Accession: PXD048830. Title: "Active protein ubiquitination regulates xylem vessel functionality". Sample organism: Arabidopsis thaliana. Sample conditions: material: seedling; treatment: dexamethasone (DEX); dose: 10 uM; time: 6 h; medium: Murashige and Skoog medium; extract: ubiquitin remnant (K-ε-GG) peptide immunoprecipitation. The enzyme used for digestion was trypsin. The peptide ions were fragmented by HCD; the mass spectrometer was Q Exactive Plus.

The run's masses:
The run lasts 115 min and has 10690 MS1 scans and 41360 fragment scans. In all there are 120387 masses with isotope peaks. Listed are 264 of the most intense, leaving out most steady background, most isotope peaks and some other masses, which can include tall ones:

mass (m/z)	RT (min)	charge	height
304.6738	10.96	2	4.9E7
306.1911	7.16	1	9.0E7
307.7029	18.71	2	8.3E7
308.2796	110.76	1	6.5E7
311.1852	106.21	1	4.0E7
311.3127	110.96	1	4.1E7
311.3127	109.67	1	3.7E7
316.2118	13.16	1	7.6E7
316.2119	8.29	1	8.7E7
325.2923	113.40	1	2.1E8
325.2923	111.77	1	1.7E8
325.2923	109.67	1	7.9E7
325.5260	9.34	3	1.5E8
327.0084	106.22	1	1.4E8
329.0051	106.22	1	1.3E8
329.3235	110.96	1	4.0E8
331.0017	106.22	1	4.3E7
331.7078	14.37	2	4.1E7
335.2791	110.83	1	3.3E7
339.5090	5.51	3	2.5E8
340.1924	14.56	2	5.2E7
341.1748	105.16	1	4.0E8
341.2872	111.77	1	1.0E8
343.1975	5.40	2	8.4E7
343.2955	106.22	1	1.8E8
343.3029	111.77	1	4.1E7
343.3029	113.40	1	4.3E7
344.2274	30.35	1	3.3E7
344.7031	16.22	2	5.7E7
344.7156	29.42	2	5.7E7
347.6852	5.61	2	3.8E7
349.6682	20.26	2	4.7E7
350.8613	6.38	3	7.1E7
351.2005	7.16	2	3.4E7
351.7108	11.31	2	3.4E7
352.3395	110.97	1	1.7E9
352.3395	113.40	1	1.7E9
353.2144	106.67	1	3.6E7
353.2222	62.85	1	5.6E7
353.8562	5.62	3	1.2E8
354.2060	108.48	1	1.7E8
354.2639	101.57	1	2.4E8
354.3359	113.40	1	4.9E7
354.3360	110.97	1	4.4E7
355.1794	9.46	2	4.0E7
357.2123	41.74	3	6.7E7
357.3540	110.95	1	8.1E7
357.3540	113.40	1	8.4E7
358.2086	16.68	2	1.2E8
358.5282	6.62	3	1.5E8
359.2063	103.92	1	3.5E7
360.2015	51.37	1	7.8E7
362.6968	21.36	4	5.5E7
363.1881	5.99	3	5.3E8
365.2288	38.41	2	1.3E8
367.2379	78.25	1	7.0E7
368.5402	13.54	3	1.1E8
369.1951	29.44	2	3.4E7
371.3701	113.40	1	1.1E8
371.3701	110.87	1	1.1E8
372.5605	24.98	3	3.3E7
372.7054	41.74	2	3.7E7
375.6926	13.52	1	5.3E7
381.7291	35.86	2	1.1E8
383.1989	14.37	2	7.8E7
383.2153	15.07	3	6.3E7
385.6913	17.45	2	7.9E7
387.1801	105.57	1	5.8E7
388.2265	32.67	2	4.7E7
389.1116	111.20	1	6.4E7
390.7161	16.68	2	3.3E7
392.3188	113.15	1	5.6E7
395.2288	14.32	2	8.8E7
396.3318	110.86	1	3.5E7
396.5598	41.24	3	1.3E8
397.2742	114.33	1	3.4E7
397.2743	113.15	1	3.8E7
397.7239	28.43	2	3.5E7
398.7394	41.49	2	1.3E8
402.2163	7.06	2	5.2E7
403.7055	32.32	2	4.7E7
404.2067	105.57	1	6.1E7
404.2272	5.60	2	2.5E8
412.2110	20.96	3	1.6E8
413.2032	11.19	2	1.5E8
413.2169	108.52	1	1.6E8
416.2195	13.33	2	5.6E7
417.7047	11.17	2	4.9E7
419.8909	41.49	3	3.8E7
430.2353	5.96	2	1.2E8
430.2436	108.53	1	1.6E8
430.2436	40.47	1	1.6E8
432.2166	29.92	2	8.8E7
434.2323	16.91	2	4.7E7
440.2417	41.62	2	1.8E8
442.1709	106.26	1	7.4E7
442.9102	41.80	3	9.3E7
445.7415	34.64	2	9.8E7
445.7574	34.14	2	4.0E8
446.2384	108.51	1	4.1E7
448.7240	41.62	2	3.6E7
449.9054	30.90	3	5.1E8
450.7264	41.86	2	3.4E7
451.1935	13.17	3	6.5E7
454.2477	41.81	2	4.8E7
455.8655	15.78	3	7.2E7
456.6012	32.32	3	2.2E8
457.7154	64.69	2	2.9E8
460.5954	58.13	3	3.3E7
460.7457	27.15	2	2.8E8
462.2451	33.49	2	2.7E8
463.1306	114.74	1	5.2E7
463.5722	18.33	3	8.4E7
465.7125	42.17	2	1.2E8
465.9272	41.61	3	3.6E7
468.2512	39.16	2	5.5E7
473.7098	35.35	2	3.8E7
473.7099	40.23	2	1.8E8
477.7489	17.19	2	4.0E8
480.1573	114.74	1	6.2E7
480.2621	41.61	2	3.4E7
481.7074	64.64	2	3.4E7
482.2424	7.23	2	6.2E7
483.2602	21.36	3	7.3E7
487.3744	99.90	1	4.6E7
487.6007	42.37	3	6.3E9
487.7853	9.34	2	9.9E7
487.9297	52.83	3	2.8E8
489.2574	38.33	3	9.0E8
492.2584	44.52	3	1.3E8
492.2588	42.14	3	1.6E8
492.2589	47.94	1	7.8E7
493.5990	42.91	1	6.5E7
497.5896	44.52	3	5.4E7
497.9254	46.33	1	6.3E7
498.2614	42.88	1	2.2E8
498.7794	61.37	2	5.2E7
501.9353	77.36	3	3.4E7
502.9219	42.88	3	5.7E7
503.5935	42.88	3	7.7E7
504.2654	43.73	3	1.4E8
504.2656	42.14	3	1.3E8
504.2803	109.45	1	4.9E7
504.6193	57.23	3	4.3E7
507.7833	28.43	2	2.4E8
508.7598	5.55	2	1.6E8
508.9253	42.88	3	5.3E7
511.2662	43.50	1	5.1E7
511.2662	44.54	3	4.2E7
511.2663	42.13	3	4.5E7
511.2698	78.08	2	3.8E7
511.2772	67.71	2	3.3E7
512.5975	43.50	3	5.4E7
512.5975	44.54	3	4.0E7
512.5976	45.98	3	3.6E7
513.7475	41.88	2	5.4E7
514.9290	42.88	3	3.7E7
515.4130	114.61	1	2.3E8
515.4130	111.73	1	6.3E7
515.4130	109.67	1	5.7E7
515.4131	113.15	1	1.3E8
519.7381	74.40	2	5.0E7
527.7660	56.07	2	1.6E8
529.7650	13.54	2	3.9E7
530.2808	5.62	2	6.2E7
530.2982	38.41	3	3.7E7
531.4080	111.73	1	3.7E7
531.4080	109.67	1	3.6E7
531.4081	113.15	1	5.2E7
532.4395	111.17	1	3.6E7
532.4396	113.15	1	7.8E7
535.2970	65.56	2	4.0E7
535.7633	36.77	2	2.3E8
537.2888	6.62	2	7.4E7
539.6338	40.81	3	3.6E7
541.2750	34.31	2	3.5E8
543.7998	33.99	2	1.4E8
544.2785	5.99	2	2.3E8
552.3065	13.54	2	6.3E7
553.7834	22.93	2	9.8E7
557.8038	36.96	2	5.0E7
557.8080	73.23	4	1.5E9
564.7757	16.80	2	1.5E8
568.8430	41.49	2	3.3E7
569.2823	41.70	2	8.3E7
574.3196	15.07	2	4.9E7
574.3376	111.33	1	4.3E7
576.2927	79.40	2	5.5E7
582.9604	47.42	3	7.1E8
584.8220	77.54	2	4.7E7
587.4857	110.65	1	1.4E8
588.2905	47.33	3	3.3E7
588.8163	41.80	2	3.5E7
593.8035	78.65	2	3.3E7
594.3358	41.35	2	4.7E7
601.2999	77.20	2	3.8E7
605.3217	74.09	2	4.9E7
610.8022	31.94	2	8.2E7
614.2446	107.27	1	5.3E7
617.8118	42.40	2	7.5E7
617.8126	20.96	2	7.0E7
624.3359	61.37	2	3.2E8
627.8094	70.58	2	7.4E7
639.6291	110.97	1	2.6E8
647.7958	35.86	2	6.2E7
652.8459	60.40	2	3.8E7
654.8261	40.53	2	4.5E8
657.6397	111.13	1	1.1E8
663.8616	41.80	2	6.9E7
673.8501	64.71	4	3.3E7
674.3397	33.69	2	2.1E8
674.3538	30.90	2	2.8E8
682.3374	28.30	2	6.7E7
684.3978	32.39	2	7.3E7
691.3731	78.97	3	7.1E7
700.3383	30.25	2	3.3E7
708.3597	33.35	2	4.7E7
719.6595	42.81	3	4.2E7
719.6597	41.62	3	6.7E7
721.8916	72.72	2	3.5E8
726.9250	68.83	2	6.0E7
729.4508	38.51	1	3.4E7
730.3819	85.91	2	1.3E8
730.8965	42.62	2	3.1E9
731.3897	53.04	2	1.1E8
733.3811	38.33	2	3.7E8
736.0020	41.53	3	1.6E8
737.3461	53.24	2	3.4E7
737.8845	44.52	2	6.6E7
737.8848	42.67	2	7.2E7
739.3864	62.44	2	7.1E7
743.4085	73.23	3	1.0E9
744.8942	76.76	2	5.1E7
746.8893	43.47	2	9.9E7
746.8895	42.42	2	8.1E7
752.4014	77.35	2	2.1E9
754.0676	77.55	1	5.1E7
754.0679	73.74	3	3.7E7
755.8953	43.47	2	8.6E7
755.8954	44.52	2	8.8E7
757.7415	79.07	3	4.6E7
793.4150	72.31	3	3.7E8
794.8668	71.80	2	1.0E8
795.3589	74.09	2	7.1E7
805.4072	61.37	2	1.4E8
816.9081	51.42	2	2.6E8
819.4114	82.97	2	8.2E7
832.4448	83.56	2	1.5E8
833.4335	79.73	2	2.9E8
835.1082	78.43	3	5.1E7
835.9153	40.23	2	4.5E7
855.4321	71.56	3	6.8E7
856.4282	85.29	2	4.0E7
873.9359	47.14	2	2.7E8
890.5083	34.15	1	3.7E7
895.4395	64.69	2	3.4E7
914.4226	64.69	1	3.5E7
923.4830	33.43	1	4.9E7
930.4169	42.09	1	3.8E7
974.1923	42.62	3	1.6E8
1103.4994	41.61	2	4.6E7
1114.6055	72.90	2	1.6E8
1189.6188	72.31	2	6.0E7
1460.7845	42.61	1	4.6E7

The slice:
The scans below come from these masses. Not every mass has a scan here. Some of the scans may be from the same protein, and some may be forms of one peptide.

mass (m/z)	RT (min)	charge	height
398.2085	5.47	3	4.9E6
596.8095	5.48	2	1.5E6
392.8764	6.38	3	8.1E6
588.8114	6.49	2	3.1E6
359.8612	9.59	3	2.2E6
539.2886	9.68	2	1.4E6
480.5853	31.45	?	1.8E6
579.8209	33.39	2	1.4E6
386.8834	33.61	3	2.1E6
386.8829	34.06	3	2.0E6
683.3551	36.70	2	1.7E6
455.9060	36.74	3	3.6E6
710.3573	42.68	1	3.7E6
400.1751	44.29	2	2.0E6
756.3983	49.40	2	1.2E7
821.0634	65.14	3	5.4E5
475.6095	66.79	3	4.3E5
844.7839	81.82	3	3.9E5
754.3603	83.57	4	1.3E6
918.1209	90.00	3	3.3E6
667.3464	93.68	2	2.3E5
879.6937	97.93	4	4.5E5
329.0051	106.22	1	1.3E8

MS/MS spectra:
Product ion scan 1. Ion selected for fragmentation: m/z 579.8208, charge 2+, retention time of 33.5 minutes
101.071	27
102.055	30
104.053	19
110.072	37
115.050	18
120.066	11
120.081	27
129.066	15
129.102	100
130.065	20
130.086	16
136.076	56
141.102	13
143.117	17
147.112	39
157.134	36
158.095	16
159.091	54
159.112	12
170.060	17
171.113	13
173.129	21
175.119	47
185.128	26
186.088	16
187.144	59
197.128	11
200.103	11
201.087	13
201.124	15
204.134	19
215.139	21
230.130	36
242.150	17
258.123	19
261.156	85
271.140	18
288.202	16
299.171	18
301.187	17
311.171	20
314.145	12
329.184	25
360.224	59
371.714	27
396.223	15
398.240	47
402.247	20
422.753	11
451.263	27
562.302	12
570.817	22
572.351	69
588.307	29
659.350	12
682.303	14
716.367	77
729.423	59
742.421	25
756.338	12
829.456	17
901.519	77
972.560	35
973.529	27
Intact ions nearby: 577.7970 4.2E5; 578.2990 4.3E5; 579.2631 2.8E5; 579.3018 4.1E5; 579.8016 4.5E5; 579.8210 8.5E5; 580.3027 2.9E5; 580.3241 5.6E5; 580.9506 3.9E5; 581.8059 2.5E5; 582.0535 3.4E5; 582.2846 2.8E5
Labelled peaks: y(1) 175.12, y(2) 288.20, y(3) 402.25, y(5) 572.35, y(7) 901.52, y(7)(2+) 451.26, y(8) 972.56, b(2) 258.12, b(5)-NH3(2+) 314.15, a(2) 230.13, precursor-H2O(2+) 570.82, int. GINI 398.24, imm(W) 159.09
Candidates:
- WASK[GG]GINIR, probability 99%

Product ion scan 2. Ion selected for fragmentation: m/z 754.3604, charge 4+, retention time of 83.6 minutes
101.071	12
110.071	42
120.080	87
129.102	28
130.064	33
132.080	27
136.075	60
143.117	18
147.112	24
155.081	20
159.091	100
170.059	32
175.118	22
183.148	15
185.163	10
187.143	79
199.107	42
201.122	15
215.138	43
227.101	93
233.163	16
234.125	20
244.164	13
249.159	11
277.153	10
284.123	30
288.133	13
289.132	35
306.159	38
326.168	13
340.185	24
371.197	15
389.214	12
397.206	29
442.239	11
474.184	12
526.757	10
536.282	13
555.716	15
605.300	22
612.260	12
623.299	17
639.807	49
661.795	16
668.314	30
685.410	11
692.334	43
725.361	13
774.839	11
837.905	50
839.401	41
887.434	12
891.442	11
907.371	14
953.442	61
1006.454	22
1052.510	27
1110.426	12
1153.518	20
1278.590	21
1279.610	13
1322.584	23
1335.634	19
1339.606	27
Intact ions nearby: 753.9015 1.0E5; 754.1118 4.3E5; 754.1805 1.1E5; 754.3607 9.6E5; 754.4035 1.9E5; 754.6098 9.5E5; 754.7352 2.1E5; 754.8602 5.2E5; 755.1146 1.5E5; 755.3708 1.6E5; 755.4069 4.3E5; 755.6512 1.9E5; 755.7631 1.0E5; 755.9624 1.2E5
Labelled peaks: none made
Candidates: no reliable match
Several fragments fit a peptide of similar m/z: WFDTNYHYIVPELGPEVNFSYASHK, 4+, precursor 754.11. Ions: y(1) 147.11, y(4) 442.24, y(5) 605.30, y(6) 692.33, y(7) 839.40, y(8) 953.44, y(9) 1052.51, y(12) 1335.63, b(10) 1339.61

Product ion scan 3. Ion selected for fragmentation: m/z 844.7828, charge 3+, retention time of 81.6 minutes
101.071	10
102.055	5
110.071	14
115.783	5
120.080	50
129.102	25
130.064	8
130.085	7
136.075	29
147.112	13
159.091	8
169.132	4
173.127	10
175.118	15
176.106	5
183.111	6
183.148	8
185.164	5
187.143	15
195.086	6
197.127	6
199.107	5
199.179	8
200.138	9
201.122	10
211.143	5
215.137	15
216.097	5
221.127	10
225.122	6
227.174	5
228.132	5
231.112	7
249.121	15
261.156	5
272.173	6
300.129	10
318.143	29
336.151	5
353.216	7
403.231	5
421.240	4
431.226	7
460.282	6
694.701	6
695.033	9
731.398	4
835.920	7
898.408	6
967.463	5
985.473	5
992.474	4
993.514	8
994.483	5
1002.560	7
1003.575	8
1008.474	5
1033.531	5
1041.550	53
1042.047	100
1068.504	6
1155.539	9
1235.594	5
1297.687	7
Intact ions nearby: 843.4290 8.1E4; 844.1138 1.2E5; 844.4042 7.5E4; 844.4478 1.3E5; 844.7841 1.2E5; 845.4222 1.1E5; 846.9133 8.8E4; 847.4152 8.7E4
Labelled peaks: y(1) 175.12, y(4) 460.28, y(11) 1297.69, y(18)(2+) 1041.55, b(2) 249.12, b(3) 336.15, b(2)-H2O 231.11, b(3)-H2O 318.14, b(4)-H2O 431.23, a(2) 221.13, imm(E) 102.06, imm(F) 120.08, y(18)(2+) isotope 1042.05
Candidates:
- FTSLPPLFENSPNAAK[GG]ELTIAR with an M+2 precursor, probability 55%

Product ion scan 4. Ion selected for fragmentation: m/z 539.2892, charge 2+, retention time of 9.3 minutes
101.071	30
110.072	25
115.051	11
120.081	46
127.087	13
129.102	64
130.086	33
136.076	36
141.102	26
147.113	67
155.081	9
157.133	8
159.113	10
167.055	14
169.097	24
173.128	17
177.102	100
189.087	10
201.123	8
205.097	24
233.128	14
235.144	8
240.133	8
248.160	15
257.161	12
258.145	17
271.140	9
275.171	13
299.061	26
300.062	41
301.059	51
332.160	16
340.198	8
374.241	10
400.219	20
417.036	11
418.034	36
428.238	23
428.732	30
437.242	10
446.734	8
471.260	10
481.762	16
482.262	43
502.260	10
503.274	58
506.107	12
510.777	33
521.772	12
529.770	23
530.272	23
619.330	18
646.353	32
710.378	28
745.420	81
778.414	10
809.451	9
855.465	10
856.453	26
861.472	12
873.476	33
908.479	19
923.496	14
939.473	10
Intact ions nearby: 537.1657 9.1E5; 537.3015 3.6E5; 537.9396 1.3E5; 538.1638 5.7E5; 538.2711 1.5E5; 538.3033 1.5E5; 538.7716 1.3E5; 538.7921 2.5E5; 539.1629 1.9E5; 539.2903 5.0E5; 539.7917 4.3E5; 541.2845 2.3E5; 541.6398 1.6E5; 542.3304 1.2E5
Labelled peaks: y(1) 147.11, y(2) 275.17, y(3) 374.24, y(5) 745.42, y(6) 873.48, y(6)(2+) 437.24, y(7)(2+) 510.78, b(2) 205.10, y(1)-H2O 129.10, y(1)-NH3 130.09, y(2)-H2O 257.16, y(2)-NH3 258.15, y(6)-H2O 855.47, y(6)-NH3 856.45, y(6)-H2O(2+) 428.24, y(6)-NH3(2+) 428.73, y(7)-NH3(2+) 502.26, a(2) 177.10, int. K[GG]EV 471.26, imm(Q) 101.07, imm(F) 120.08
Candidates:
- GFQK[GG]EVQK, probability 99%

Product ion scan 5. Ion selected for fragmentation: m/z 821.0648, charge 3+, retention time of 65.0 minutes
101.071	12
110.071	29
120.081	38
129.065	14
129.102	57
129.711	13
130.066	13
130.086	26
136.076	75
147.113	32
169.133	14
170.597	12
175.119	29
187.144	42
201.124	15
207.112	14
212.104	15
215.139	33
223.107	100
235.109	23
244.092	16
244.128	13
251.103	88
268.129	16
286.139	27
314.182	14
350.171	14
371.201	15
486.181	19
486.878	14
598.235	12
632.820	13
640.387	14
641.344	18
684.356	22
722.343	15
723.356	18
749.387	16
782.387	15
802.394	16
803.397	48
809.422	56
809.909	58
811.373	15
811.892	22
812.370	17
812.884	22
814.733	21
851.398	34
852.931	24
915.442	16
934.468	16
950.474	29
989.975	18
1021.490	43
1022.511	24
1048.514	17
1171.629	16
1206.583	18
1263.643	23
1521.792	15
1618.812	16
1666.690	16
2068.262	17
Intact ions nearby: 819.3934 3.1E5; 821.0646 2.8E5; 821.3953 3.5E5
Labelled peaks: y(1) 147.11, y(7) 722.34, y(8) 851.40, y(9) 950.47, y(10) 1021.49, y(11) 1263.64, y(15)(2+) 809.42, y(16)(2+) 852.93, y(17)(2+) 934.47, b(2) 251.10, b(3) 350.17, y(1)-H2O 129.10, y(1)-NH3 130.09, y(18)-H2O(2+) 989.98, a(2) 223.11, precursor-H2O(3+) 814.73, imm(Y) 136.08
Candidates:
- SYVNEYSPSAVK[GG]AVEVNSSGMK with an M+1 precursor, probability 98%

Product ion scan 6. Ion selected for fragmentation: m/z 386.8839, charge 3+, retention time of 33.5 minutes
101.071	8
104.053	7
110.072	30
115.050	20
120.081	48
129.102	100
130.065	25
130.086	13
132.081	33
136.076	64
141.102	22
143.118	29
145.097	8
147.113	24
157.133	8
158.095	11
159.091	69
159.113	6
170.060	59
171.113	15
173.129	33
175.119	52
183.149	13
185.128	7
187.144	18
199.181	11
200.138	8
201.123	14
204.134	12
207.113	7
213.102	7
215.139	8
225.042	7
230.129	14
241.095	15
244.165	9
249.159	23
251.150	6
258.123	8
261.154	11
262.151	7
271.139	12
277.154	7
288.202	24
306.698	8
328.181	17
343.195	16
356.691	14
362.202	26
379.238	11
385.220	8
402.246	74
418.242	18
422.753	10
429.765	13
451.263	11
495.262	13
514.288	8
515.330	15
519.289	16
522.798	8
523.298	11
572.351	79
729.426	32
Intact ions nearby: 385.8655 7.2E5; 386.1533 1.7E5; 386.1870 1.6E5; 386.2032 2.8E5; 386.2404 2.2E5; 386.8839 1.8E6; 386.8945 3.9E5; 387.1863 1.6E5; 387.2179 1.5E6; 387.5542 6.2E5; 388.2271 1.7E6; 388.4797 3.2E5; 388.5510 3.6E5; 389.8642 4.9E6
Same neutral mass as scan 1, in a different charge state and at about the same time. Shared peaks include that scan's b(2), y(1), y(2), y(3), y(5) and y(7)(2+).
Labelled peaks: y(1) 175.12, y(2) 288.20, y(3) 402.25, y(4) 515.33, y(5) 572.35, y(7)(2+) 451.26, b(2) 258.12, y(1)-NH3 158.10, y(3)-NH3 385.22, a(2) 230.13, imm(W) 159.09
Candidates:
- WASK[GG]GINIR, probability 99%

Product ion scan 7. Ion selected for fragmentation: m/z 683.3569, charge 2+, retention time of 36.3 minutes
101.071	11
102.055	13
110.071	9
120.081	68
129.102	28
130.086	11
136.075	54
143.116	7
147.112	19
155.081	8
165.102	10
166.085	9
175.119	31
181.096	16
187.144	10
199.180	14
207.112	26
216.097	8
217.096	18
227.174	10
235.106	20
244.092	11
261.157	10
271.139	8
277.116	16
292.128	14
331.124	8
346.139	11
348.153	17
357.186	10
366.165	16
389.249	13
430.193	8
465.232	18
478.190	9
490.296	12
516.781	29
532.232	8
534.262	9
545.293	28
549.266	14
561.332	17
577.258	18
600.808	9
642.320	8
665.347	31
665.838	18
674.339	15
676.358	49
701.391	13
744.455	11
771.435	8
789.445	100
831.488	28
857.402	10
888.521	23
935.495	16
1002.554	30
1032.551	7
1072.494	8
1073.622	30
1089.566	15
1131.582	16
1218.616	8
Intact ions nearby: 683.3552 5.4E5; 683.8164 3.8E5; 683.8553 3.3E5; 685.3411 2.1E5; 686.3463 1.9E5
Labelled peaks: y(1) 147.11, y(2) 389.25, y(3) 490.30, y(4) 561.33, y(5) 676.36, y(6) 789.45, y(8) 1002.55, y(9) 1131.58, y(10) 1218.62, b(2) 235.11, b(4) 478.19, b(5) 577.26, y(1)-H2O 129.10, y(1)-NH3 130.09, y(6)-H2O 771.44, y(10)-H2O(2+) 600.81, b(2)-H2O 217.10, b(3)-H2O 346.14, a(2) 207.11, a(5) 549.27, precursor-H2O(2+) 674.34, int. EN-CO 216.10, int. EN 244.09, int. SEN 331.12, int. SENV 430.19, imm(E) 102.06, imm(F) 120.08
Candidates:
- FSENVLDATK[GG]K, probability 99%

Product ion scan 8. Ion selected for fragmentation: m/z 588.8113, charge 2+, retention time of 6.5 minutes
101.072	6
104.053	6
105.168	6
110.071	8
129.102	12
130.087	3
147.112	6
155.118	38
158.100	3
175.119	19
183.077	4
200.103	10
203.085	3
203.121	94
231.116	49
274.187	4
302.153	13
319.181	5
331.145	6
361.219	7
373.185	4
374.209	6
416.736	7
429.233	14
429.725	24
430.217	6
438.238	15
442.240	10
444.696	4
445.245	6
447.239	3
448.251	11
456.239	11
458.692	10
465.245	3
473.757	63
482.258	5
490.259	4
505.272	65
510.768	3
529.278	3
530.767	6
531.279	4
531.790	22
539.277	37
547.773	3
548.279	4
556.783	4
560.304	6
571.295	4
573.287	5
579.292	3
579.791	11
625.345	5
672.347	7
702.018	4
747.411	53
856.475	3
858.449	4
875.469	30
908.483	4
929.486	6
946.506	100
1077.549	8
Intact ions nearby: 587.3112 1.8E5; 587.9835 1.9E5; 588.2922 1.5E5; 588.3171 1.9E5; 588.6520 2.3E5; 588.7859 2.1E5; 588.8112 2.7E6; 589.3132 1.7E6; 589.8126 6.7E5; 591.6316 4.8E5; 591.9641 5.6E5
Labelled peaks: y(1) 175.12, y(2) 274.19, y(3) 361.22, y(4) 448.25, y(5) 505.27, y(6) 747.41, y(6)(2+) 374.21, y(7) 875.47, y(7)(2+) 438.24, y(8) 946.51, y(8)(2+) 473.76, y(9) 1077.55, y(9)(2+) 539.28, b(2) 231.12, b(3) 302.15, b(5) 672.35, y(7)-NH3 858.45, y(7)-H2O(2+) 429.23, y(7)-NH3(2+) 429.73, y(8)-NH3 929.49, y(8)-NH3(2+) 465.25, y(9)-NH3(2+) 530.77, a(2) 203.12, int. AQ 200.10, int. MA 203.09, int. MAQ 331.15, int. AQK[GG] 442.24, imm(Q) 101.07, imm(M) 104.05
Candidates:
- VMAQK[GG]GSSVR, probability 99%

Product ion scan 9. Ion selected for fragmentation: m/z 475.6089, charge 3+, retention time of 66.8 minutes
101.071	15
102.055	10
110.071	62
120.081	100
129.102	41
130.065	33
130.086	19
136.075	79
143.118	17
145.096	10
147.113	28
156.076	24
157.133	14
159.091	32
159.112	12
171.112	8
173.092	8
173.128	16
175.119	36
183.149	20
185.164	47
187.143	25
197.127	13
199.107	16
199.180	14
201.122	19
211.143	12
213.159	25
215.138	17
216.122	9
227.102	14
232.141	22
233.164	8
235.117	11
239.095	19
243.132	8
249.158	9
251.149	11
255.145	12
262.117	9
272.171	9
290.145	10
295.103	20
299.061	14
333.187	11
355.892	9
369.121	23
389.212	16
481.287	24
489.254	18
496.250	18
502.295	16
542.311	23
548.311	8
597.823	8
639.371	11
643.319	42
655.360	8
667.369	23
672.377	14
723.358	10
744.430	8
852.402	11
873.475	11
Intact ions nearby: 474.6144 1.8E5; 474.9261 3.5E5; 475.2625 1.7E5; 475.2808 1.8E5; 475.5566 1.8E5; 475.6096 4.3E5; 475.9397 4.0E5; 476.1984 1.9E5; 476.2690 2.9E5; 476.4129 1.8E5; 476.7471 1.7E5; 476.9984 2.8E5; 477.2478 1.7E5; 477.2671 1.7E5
Labelled peaks: y(1) 175.12, y(2) 290.15, y(3) 389.21, y(4) 502.30, y(5) 744.43, y(6) 873.48, y(8)(2+) 542.31, b(2) 213.16, y(9)-H2O(2+) 597.82, a(2) 185.16, imm(E) 102.06
Candidates:
- LVEPLEK[GG]IVDR, probability 99%

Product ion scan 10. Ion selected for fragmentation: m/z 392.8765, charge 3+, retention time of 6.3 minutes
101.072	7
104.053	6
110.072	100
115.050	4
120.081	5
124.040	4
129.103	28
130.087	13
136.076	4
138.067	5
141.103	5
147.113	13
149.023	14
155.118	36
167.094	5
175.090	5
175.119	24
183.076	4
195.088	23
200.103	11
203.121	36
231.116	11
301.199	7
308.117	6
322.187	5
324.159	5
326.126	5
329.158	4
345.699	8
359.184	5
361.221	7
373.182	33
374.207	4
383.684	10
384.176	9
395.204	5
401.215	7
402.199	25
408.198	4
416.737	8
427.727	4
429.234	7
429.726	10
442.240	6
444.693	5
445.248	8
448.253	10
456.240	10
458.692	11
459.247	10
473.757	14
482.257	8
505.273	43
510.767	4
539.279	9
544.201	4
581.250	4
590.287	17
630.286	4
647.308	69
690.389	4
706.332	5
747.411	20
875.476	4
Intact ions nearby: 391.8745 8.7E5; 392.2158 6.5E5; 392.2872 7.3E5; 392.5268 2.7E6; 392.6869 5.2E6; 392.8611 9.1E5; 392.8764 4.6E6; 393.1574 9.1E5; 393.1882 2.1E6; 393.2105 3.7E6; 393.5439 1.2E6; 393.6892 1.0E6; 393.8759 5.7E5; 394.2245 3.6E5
The same neutral mass as scan 8, at another charge and at about the same time. Shared peaks include that scan's y(3), y(4), y(5), y(6), y(6)(2+), y(7), y(8)(2+) and y(9)(2+).
Labelled peaks: y(1) 175.12, y(3) 361.22, y(4) 448.25, y(5) 505.27, y(6) 747.41, y(6)(2+) 374.21, y(7) 875.48, y(8)(2+) 473.76, y(9)(2+) 539.28, b(2) 231.12, y(7)-H2O(2+) 429.23, y(7)-NH3(2+) 429.73, a(2) 203.12, int. AQK[GG] 442.24, imm(Q) 101.07, imm(M) 104.05
Candidates:
- VMAQK[GG]GSSVR, probability 99%

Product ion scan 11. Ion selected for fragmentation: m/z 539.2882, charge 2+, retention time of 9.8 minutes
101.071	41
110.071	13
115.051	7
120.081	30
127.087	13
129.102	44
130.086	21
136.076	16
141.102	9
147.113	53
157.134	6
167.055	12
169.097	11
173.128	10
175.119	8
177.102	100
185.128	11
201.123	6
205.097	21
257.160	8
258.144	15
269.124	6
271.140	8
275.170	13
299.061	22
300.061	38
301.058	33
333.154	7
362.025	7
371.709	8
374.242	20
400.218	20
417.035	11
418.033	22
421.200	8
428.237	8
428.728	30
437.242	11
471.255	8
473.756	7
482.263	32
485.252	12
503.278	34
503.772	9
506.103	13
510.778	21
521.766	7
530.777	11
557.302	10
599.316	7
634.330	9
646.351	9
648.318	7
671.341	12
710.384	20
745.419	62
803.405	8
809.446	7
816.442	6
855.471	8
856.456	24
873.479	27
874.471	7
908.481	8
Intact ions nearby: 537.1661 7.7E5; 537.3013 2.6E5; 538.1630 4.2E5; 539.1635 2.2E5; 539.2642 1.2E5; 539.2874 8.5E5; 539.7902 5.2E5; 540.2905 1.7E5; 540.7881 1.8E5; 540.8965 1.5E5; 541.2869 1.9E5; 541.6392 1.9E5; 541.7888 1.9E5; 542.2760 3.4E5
The same precursor as scan 4. Shared peaks include scan 4's b(2), y(1), y(2), y(3), y(5), y(6), y(6)(2+) and y(7)(2+).
Labelled peaks: y(1) 147.11, y(2) 275.17, y(3) 374.24, y(4) 503.28, y(5) 745.42, y(6) 873.48, y(6)(2+) 437.24, y(7)(2+) 510.78, b(2) 205.10, b(3) 333.15, b(6) 803.41, y(1)-H2O 129.10, y(1)-NH3 130.09, y(2)-H2O 257.16, y(2)-NH3 258.14, y(6)-H2O 855.47, y(6)-NH3 856.46, y(6)-H2O(2+) 428.24, y(6)-NH3(2+) 428.73, a(2) 177.10, precursor-NH3(2+) 530.78, int. K[GG]EV 471.26, int. QK[GG]EV 599.32, imm(Q) 101.07, imm(F) 120.08
Candidates:
- GFQK[GG]EVQK, probability 99%

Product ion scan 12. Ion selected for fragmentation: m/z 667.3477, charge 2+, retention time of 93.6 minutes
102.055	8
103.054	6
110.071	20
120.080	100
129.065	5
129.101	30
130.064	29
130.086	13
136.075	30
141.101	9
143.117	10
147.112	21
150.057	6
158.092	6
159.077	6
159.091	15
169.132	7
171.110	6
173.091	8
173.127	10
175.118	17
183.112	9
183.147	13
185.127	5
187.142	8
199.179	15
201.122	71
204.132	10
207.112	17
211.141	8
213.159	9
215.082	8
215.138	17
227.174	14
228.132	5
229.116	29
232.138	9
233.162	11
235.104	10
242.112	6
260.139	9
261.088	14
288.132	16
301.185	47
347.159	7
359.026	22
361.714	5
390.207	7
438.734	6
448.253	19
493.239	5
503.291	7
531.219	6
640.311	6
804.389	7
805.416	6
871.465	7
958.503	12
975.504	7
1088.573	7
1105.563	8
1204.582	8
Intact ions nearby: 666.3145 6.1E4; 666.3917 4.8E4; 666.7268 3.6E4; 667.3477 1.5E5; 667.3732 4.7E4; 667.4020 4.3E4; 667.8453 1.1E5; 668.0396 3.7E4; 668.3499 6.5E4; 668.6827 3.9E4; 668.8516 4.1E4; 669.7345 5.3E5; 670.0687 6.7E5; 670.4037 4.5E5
Labelled peaks: y(1) 147.11, y(2) 204.13, y(3) 301.19, y(4) 448.25, y(7) 871.47, y(8) 958.50, y(9) 1105.56, b(2) 229.12, y(1)-H2O 129.10, y(1)-NH3 130.09, a(2) 201.12, int. FS-CO 207.11, int. FS 235.10, imm(F) 120.08, imm(Y) 136.08
Candidates:
- DIFSFYLFPGK, probability 99%

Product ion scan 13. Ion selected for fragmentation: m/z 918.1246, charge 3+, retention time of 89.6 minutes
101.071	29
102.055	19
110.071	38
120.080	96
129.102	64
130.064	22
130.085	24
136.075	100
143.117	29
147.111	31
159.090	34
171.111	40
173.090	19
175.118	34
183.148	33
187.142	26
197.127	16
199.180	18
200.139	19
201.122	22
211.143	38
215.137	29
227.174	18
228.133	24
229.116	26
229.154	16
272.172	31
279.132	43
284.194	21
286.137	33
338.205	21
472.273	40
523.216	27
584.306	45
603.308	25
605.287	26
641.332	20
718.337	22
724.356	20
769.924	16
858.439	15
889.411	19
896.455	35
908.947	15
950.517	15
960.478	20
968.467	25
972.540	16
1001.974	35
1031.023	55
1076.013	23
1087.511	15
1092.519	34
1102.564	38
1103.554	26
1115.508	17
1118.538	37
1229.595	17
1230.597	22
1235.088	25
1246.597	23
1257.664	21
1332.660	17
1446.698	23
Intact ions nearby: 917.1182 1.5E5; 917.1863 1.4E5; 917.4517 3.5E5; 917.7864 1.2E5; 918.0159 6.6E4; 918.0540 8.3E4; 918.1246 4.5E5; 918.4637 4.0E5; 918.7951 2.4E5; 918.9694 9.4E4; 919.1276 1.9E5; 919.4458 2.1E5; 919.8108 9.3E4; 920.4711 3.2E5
Labelled peaks: y(1) 147.11, y(4) 472.27, y(5) 603.31, y(6) 718.34, y(7) 960.48, y(9) 1118.54, y(10) 1246.60, y(12) 1446.70, y(19)(2+) 1092.52, y(22)(2+) 1235.09, b(2) 171.11, b(3) 284.19, y(1)-H2O 129.10, y(1)-NH3 130.09, a(2) 143.12, int. LGD 286.14, imm(Q) 101.07, imm(F) 120.08
Candidates:
- GLLGDLSSFSTDLTVQSAK[GG]DMPLDK, probability 90%

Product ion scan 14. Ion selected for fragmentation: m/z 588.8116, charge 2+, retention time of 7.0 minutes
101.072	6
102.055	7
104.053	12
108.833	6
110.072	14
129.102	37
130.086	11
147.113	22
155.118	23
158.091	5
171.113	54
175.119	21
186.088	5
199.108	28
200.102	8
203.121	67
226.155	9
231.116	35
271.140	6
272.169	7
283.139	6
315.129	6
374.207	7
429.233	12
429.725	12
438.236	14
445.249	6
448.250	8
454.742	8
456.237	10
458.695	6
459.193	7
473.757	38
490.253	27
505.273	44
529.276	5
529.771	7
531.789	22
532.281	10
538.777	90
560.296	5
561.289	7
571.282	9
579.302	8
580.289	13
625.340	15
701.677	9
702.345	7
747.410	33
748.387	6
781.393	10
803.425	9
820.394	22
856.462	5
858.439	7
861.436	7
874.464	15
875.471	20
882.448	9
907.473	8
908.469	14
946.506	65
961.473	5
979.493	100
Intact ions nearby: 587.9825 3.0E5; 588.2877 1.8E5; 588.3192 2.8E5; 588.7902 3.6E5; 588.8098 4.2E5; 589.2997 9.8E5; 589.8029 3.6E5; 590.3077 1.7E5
Same precursor as scan 8. The peaks in common include scan 8's y(4), y(5), y(6), y(6)(2+), y(7), y(7)(2+), y(8) and y(8)(2+).
Labelled peaks: y(1) 175.12, y(4) 448.25, y(5) 505.27, y(6) 747.41, y(6)(2+) 374.21, y(7) 875.47, y(7)(2+) 438.24, y(8) 946.51, y(8)(2+) 473.76, b(2) 231.12, y(1)-NH3 158.09, y(7)-NH3 858.44, y(7)-H2O(2+) 429.23, y(7)-NH3(2+) 429.73, a(2) 203.12, imm(Q) 101.07, imm(M) 104.05
Candidates:
- VMAQK[GG]GSSVR, probability 99%

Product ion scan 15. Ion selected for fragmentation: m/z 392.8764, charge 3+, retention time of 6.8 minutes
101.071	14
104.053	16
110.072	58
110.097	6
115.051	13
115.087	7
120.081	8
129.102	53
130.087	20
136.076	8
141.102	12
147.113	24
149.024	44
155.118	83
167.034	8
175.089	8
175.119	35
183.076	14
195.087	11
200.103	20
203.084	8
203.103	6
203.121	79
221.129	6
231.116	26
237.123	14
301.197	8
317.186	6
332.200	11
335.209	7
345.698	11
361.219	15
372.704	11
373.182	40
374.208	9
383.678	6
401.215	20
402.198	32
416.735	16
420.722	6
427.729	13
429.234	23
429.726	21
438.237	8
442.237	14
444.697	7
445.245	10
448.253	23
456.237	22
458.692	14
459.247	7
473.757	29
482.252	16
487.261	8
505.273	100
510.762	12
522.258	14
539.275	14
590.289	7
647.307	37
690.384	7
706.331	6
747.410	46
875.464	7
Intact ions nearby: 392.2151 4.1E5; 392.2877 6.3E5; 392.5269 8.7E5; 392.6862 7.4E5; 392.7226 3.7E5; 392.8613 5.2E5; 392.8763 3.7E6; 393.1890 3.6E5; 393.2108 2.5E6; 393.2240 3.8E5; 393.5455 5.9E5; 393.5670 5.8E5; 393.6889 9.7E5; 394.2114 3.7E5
Same precursor as scan 10. The peaks in common include scan 10's y(3), y(4), y(5), y(6), y(6)(2+), y(7), y(8)(2+) and y(9)(2+).
Labelled peaks: y(1) 175.12, y(3) 361.22, y(4) 448.25, y(5) 505.27, y(6) 747.41, y(6)(2+) 374.21, y(7) 875.46, y(7)(2+) 438.24, y(8)(2+) 473.76, y(9)(2+) 539.28, b(2) 231.12, y(5)-H2O 487.26, y(7)-H2O(2+) 429.23, y(7)-NH3(2+) 429.73, a(2) 203.12, imm(Q) 101.07, imm(M) 104.05
Candidates:
- VMAQK[GG]GSSVR, probability 99%

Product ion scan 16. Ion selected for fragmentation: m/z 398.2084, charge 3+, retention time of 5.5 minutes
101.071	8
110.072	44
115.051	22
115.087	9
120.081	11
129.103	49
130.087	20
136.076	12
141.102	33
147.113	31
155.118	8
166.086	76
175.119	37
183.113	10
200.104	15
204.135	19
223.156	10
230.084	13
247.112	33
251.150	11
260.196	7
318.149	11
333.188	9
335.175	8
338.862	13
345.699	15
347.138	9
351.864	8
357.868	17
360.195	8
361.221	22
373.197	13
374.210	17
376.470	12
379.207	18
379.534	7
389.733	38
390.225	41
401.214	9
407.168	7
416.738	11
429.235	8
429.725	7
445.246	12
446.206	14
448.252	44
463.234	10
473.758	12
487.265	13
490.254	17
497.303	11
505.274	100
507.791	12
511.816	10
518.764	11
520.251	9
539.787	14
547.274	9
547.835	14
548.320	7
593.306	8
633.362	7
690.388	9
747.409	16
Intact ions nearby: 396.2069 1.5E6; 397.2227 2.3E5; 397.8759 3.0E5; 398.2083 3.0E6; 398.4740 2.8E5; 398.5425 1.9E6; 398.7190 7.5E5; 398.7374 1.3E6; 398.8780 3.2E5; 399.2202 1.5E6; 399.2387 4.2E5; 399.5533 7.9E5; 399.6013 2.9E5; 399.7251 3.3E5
Compared with scan 14, this peptide measures about 15.99 Da heavier. Recurring here: that scan's y(1), y(4), y(5), y(6), y(6)(2+) and y(8)(2+). Shifted by that mass: scan 14's b(2) to 247.11.
Labelled peaks: y(1) 175.12, y(3) 361.22, y(4) 448.25, y(5) 505.27, y(6) 747.41, y(6)(2+) 374.21, y(8)(2+) 473.76, y(9)(2+) 547.27, b(2) 247.11, b(3) 318.15, b(4) 446.21, y(5)-H2O 487.27, y(7)-H2O(2+) 429.24, y(7)-NH3(2+) 429.73, b(2)-CH4SO 183.11, int. M[Oxidation]AQ 347.14, imm(Q) 101.07
Candidates:
- VM[Oxidation]AQK[GG]GSSVR, probability 99%

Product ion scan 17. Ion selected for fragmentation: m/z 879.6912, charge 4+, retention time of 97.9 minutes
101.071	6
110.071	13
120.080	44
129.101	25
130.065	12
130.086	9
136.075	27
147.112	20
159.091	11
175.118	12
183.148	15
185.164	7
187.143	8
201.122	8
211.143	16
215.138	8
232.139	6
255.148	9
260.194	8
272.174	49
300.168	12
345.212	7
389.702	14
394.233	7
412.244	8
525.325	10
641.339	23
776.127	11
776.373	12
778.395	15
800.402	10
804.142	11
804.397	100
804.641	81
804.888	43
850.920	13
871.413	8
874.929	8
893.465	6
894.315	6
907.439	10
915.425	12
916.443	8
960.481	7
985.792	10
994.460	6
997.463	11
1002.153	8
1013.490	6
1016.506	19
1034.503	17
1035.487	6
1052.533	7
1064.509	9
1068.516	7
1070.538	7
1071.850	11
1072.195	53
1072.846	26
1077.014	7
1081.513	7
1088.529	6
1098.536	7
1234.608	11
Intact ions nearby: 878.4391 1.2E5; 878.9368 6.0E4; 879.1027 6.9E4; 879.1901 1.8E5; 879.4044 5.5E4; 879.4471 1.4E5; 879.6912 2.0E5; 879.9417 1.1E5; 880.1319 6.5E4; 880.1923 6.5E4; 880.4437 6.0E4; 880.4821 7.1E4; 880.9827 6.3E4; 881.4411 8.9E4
Labelled peaks: none made
Candidates: unidentified

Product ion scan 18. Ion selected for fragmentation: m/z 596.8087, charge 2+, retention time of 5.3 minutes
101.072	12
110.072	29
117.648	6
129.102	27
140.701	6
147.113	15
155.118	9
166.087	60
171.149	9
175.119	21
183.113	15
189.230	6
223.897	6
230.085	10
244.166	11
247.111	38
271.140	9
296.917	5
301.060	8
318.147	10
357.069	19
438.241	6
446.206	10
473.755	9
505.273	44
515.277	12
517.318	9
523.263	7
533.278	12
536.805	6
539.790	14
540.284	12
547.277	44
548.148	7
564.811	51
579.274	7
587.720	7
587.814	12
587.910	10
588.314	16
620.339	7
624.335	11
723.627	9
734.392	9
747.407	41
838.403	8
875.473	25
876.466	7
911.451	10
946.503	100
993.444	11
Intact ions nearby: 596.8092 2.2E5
The same neutral mass as scan 16, at another charge and at about the same time. Shared peaks include that scan's b(2), b(3), b(4), y(1), y(5), y(6), y(8)(2+) and y(9)(2+).
Labelled peaks: y(1) 175.12, y(5) 505.27, y(6) 747.41, y(7) 875.47, y(7)(2+) 438.24, y(8) 946.50, y(8)(2+) 473.76, y(9)(2+) 547.28, b(2) 247.11, b(3) 318.15, b(4) 446.21, y(9)-CH4SO(2+) 515.28, b(2)-CH4SO 183.11, precursor-CH4SO(2+) 564.81, precursor-H2O(2+) 587.81, imm(Q) 101.07, precursor-H2O(2+) isotope 588.31
Candidates:
- VM[Oxidation]AQK[GG]GSSVR, probability 99%

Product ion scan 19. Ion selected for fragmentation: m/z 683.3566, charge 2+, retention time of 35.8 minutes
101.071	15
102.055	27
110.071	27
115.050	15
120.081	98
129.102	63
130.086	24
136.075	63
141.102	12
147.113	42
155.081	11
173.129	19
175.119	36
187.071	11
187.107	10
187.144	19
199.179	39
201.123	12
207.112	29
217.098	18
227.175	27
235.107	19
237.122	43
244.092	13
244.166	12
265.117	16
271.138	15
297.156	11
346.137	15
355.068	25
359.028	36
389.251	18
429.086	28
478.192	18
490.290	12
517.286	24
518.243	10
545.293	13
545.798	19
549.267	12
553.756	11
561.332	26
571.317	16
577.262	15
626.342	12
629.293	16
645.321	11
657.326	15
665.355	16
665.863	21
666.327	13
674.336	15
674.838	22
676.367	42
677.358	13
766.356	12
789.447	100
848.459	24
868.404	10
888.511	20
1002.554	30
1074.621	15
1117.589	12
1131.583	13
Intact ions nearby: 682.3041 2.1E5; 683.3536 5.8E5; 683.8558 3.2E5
Same precursor as scan 7. Recurring here: scan 7's y(1), y(2), y(3), y(4), y(5), y(6), y(8) and y(9).
Labelled peaks: y(1) 147.11, y(2) 389.25, y(3) 490.29, y(4) 561.33, y(5) 676.37, y(6) 789.45, y(7) 888.51, y(8) 1002.55, y(9) 1131.58, b(2) 235.11, b(4) 478.19, b(5) 577.26, y(1)-H2O 129.10, y(1)-NH3 130.09, b(2)-H2O 217.10, b(3)-H2O 346.14, a(2) 207.11, a(5) 549.27, precursor-H2O(2+) 674.34, precursor-NH3(2+) 674.84, imm(E) 102.06, imm(F) 120.08
Candidates:
- FSENVLDATK[GG]K, probability 99%

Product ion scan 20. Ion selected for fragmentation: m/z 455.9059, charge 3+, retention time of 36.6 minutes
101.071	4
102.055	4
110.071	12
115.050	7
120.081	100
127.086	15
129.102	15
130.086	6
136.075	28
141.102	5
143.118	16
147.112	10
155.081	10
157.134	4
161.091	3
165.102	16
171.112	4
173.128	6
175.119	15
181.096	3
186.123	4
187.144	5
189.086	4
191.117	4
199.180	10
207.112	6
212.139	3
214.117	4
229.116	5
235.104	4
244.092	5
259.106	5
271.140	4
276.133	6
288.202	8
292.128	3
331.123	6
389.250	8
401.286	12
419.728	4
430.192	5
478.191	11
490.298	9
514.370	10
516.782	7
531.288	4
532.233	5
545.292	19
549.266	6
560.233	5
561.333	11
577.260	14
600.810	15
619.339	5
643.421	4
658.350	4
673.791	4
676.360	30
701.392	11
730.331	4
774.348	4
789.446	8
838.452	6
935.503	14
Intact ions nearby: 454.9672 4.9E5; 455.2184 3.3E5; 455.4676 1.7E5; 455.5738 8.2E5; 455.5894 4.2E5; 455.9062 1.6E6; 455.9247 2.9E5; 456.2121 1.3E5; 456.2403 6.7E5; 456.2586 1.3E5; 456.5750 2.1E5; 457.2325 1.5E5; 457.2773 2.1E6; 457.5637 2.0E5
Same neutral mass as scan 19, at another charge. Shared peaks include scan 19's b(4), b(5), y(1), y(2), y(3), y(4), y(5) and y(6).
Labelled peaks: y(1) 147.11, y(2) 389.25, y(3) 490.30, y(4) 561.33, y(5) 676.36, y(6) 789.45, b(2) 235.10, b(4) 478.19, b(5) 577.26, y(1)-H2O 129.10, y(1)-NH3 130.09, y(5)-H2O 658.35, y(10)-H2O(2+) 600.81, b(5)-NH3 560.23, a(2) 207.11, a(5) 549.27, int. SEN 331.12, int. SENV 430.19, imm(E) 102.06, imm(F) 120.08
Candidates:
- FSENVLDATK[GG]K, probability 99%

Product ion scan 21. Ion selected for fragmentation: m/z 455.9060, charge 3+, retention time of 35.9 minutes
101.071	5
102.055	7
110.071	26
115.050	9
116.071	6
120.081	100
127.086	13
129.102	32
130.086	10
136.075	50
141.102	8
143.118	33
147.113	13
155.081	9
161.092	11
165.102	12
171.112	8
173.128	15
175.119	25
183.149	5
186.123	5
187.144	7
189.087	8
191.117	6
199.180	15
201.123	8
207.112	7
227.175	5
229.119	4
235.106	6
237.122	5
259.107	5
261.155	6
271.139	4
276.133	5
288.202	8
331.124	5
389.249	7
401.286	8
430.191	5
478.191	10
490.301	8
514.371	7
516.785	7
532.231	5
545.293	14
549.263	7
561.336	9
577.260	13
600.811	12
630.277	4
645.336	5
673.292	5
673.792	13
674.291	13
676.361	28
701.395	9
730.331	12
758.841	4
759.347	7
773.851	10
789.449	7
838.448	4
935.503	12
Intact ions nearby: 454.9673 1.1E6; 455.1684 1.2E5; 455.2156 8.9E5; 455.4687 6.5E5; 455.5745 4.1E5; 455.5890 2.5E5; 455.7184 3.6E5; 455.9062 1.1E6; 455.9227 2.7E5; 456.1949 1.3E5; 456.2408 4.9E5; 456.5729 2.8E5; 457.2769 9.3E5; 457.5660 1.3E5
The same precursor as scan 20. Recurring here: that scan's b(4), b(5), y(1), y(2), y(3), y(4), y(5) and y(6).
Labelled peaks: y(1) 147.11, y(2) 389.25, y(3) 490.30, y(4) 561.34, y(5) 676.36, y(6) 789.45, b(2) 235.11, b(4) 478.19, b(5) 577.26, y(1)-H2O 129.10, y(1)-NH3 130.09, y(10)-H2O(2+) 600.81, a(2) 207.11, a(5) 549.26, int. SEN 331.12, int. SENV 430.19, imm(E) 102.06, imm(F) 120.08
Candidates:
- FSENVLDATK[GG]K, probability 99%

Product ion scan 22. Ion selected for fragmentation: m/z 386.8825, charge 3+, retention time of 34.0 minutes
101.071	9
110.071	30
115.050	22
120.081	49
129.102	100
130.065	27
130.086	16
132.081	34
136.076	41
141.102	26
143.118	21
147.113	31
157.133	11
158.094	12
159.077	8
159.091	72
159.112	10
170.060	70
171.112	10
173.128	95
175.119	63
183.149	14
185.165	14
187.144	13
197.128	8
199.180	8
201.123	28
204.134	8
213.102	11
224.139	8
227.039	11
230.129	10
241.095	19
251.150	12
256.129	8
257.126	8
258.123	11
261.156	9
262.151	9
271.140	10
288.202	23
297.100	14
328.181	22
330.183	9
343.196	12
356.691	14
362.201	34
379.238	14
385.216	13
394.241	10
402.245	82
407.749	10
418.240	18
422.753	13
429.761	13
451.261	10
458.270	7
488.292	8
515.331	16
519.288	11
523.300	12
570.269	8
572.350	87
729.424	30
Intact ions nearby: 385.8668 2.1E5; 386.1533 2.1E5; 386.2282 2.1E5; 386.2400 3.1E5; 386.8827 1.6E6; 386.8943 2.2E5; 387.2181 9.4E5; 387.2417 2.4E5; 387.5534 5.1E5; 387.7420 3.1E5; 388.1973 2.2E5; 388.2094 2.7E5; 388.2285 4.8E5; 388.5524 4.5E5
Same neutral mass as scan 1, in a different charge state and at about the same time. Recurring here: scan 1's b(2), y(1), y(2), y(3), y(5) and y(7)(2+).
Labelled peaks: y(1) 175.12, y(2) 288.20, y(3) 402.25, y(4) 515.33, y(5) 572.35, y(6)(2+) 407.75, y(7)(2+) 451.26, b(2) 258.12, y(1)-NH3 158.09, y(3)-NH3 385.22, b(4)-NH3 570.27, a(2) 230.13, imm(W) 159.09
Candidates:
- WASK[GG]GINIR, probability 99%

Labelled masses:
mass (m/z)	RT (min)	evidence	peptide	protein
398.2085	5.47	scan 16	VM[Oxidation]AQK[GG]GSSVR	OOP (or a close relative)
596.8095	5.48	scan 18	VM[Oxidation]AQK[GG]GSSVR	OOP (or a close relative)
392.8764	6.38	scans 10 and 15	VMAQK[GG]GSSVR	OOP (or a close relative)
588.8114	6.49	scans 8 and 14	VMAQK[GG]GSSVR	OOP (or a close relative)
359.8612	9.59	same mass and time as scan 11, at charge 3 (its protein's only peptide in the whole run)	GFQK[GG]EVQK	SDC (rests on one peptide)
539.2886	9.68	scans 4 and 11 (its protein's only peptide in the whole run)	GFQK[GG]EVQK	SDC (rests on one peptide)
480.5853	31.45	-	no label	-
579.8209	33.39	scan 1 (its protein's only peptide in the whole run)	WASK[GG]GINIR	CSLA2 (rests on one peptide)
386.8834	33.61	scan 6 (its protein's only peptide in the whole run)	WASK[GG]GINIR	CSLA2 (rests on one peptide)
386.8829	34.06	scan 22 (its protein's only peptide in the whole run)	WASK[GG]GINIR	CSLA2 (rests on one peptide)
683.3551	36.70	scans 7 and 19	FSENVLDATK[GG]K	OOP (or a close relative)
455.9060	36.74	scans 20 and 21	FSENVLDATK[GG]K	OOP (or a close relative)
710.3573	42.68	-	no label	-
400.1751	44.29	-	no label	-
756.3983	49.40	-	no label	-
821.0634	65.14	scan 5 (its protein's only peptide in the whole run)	SYVNEYSPSAVK[GG]AVEVNSSGMK with an M+1 precursor	RLK902 (rests on one peptide)
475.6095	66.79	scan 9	LVEPLEK[GG]IVDR	OOP
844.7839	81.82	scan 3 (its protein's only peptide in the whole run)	FTSLPPLFENSPNAAK[GG]ELTIAR with an M+2 precursor (uncertain)	RPN12A, if the peptide is right (rests on one peptide)
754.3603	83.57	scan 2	no label	-
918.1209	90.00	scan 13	GLLGDLSSFSTDLTVQSAK[GG]DMPLDK	hypothetical protein (A0A7G2DWH1)
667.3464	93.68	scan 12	DIFSFYLFPGK	hypothetical protein (A0A7G2DWH1)
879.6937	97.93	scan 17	no label	-
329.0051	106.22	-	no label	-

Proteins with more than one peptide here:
- Scans 7, 8, 9, 10, 14, 15, 16, 18, 19, 20 and 21: 3 peptides of Organellar oligopeptidase A, chloroplastic/mitochondrial (OOP, Q94AM1). These scans cover residues 146-156, 260-270 and 531-540 of its 791 residues. 2 of the peptides could also come from a close relative.
- Scans 12 and 13: 2 peptides of hypothetical protein (AT9943_LOCUS1658, A0A7G2DWH1). These scans cover residues 308-318 and 558-582 of its 1087 residues.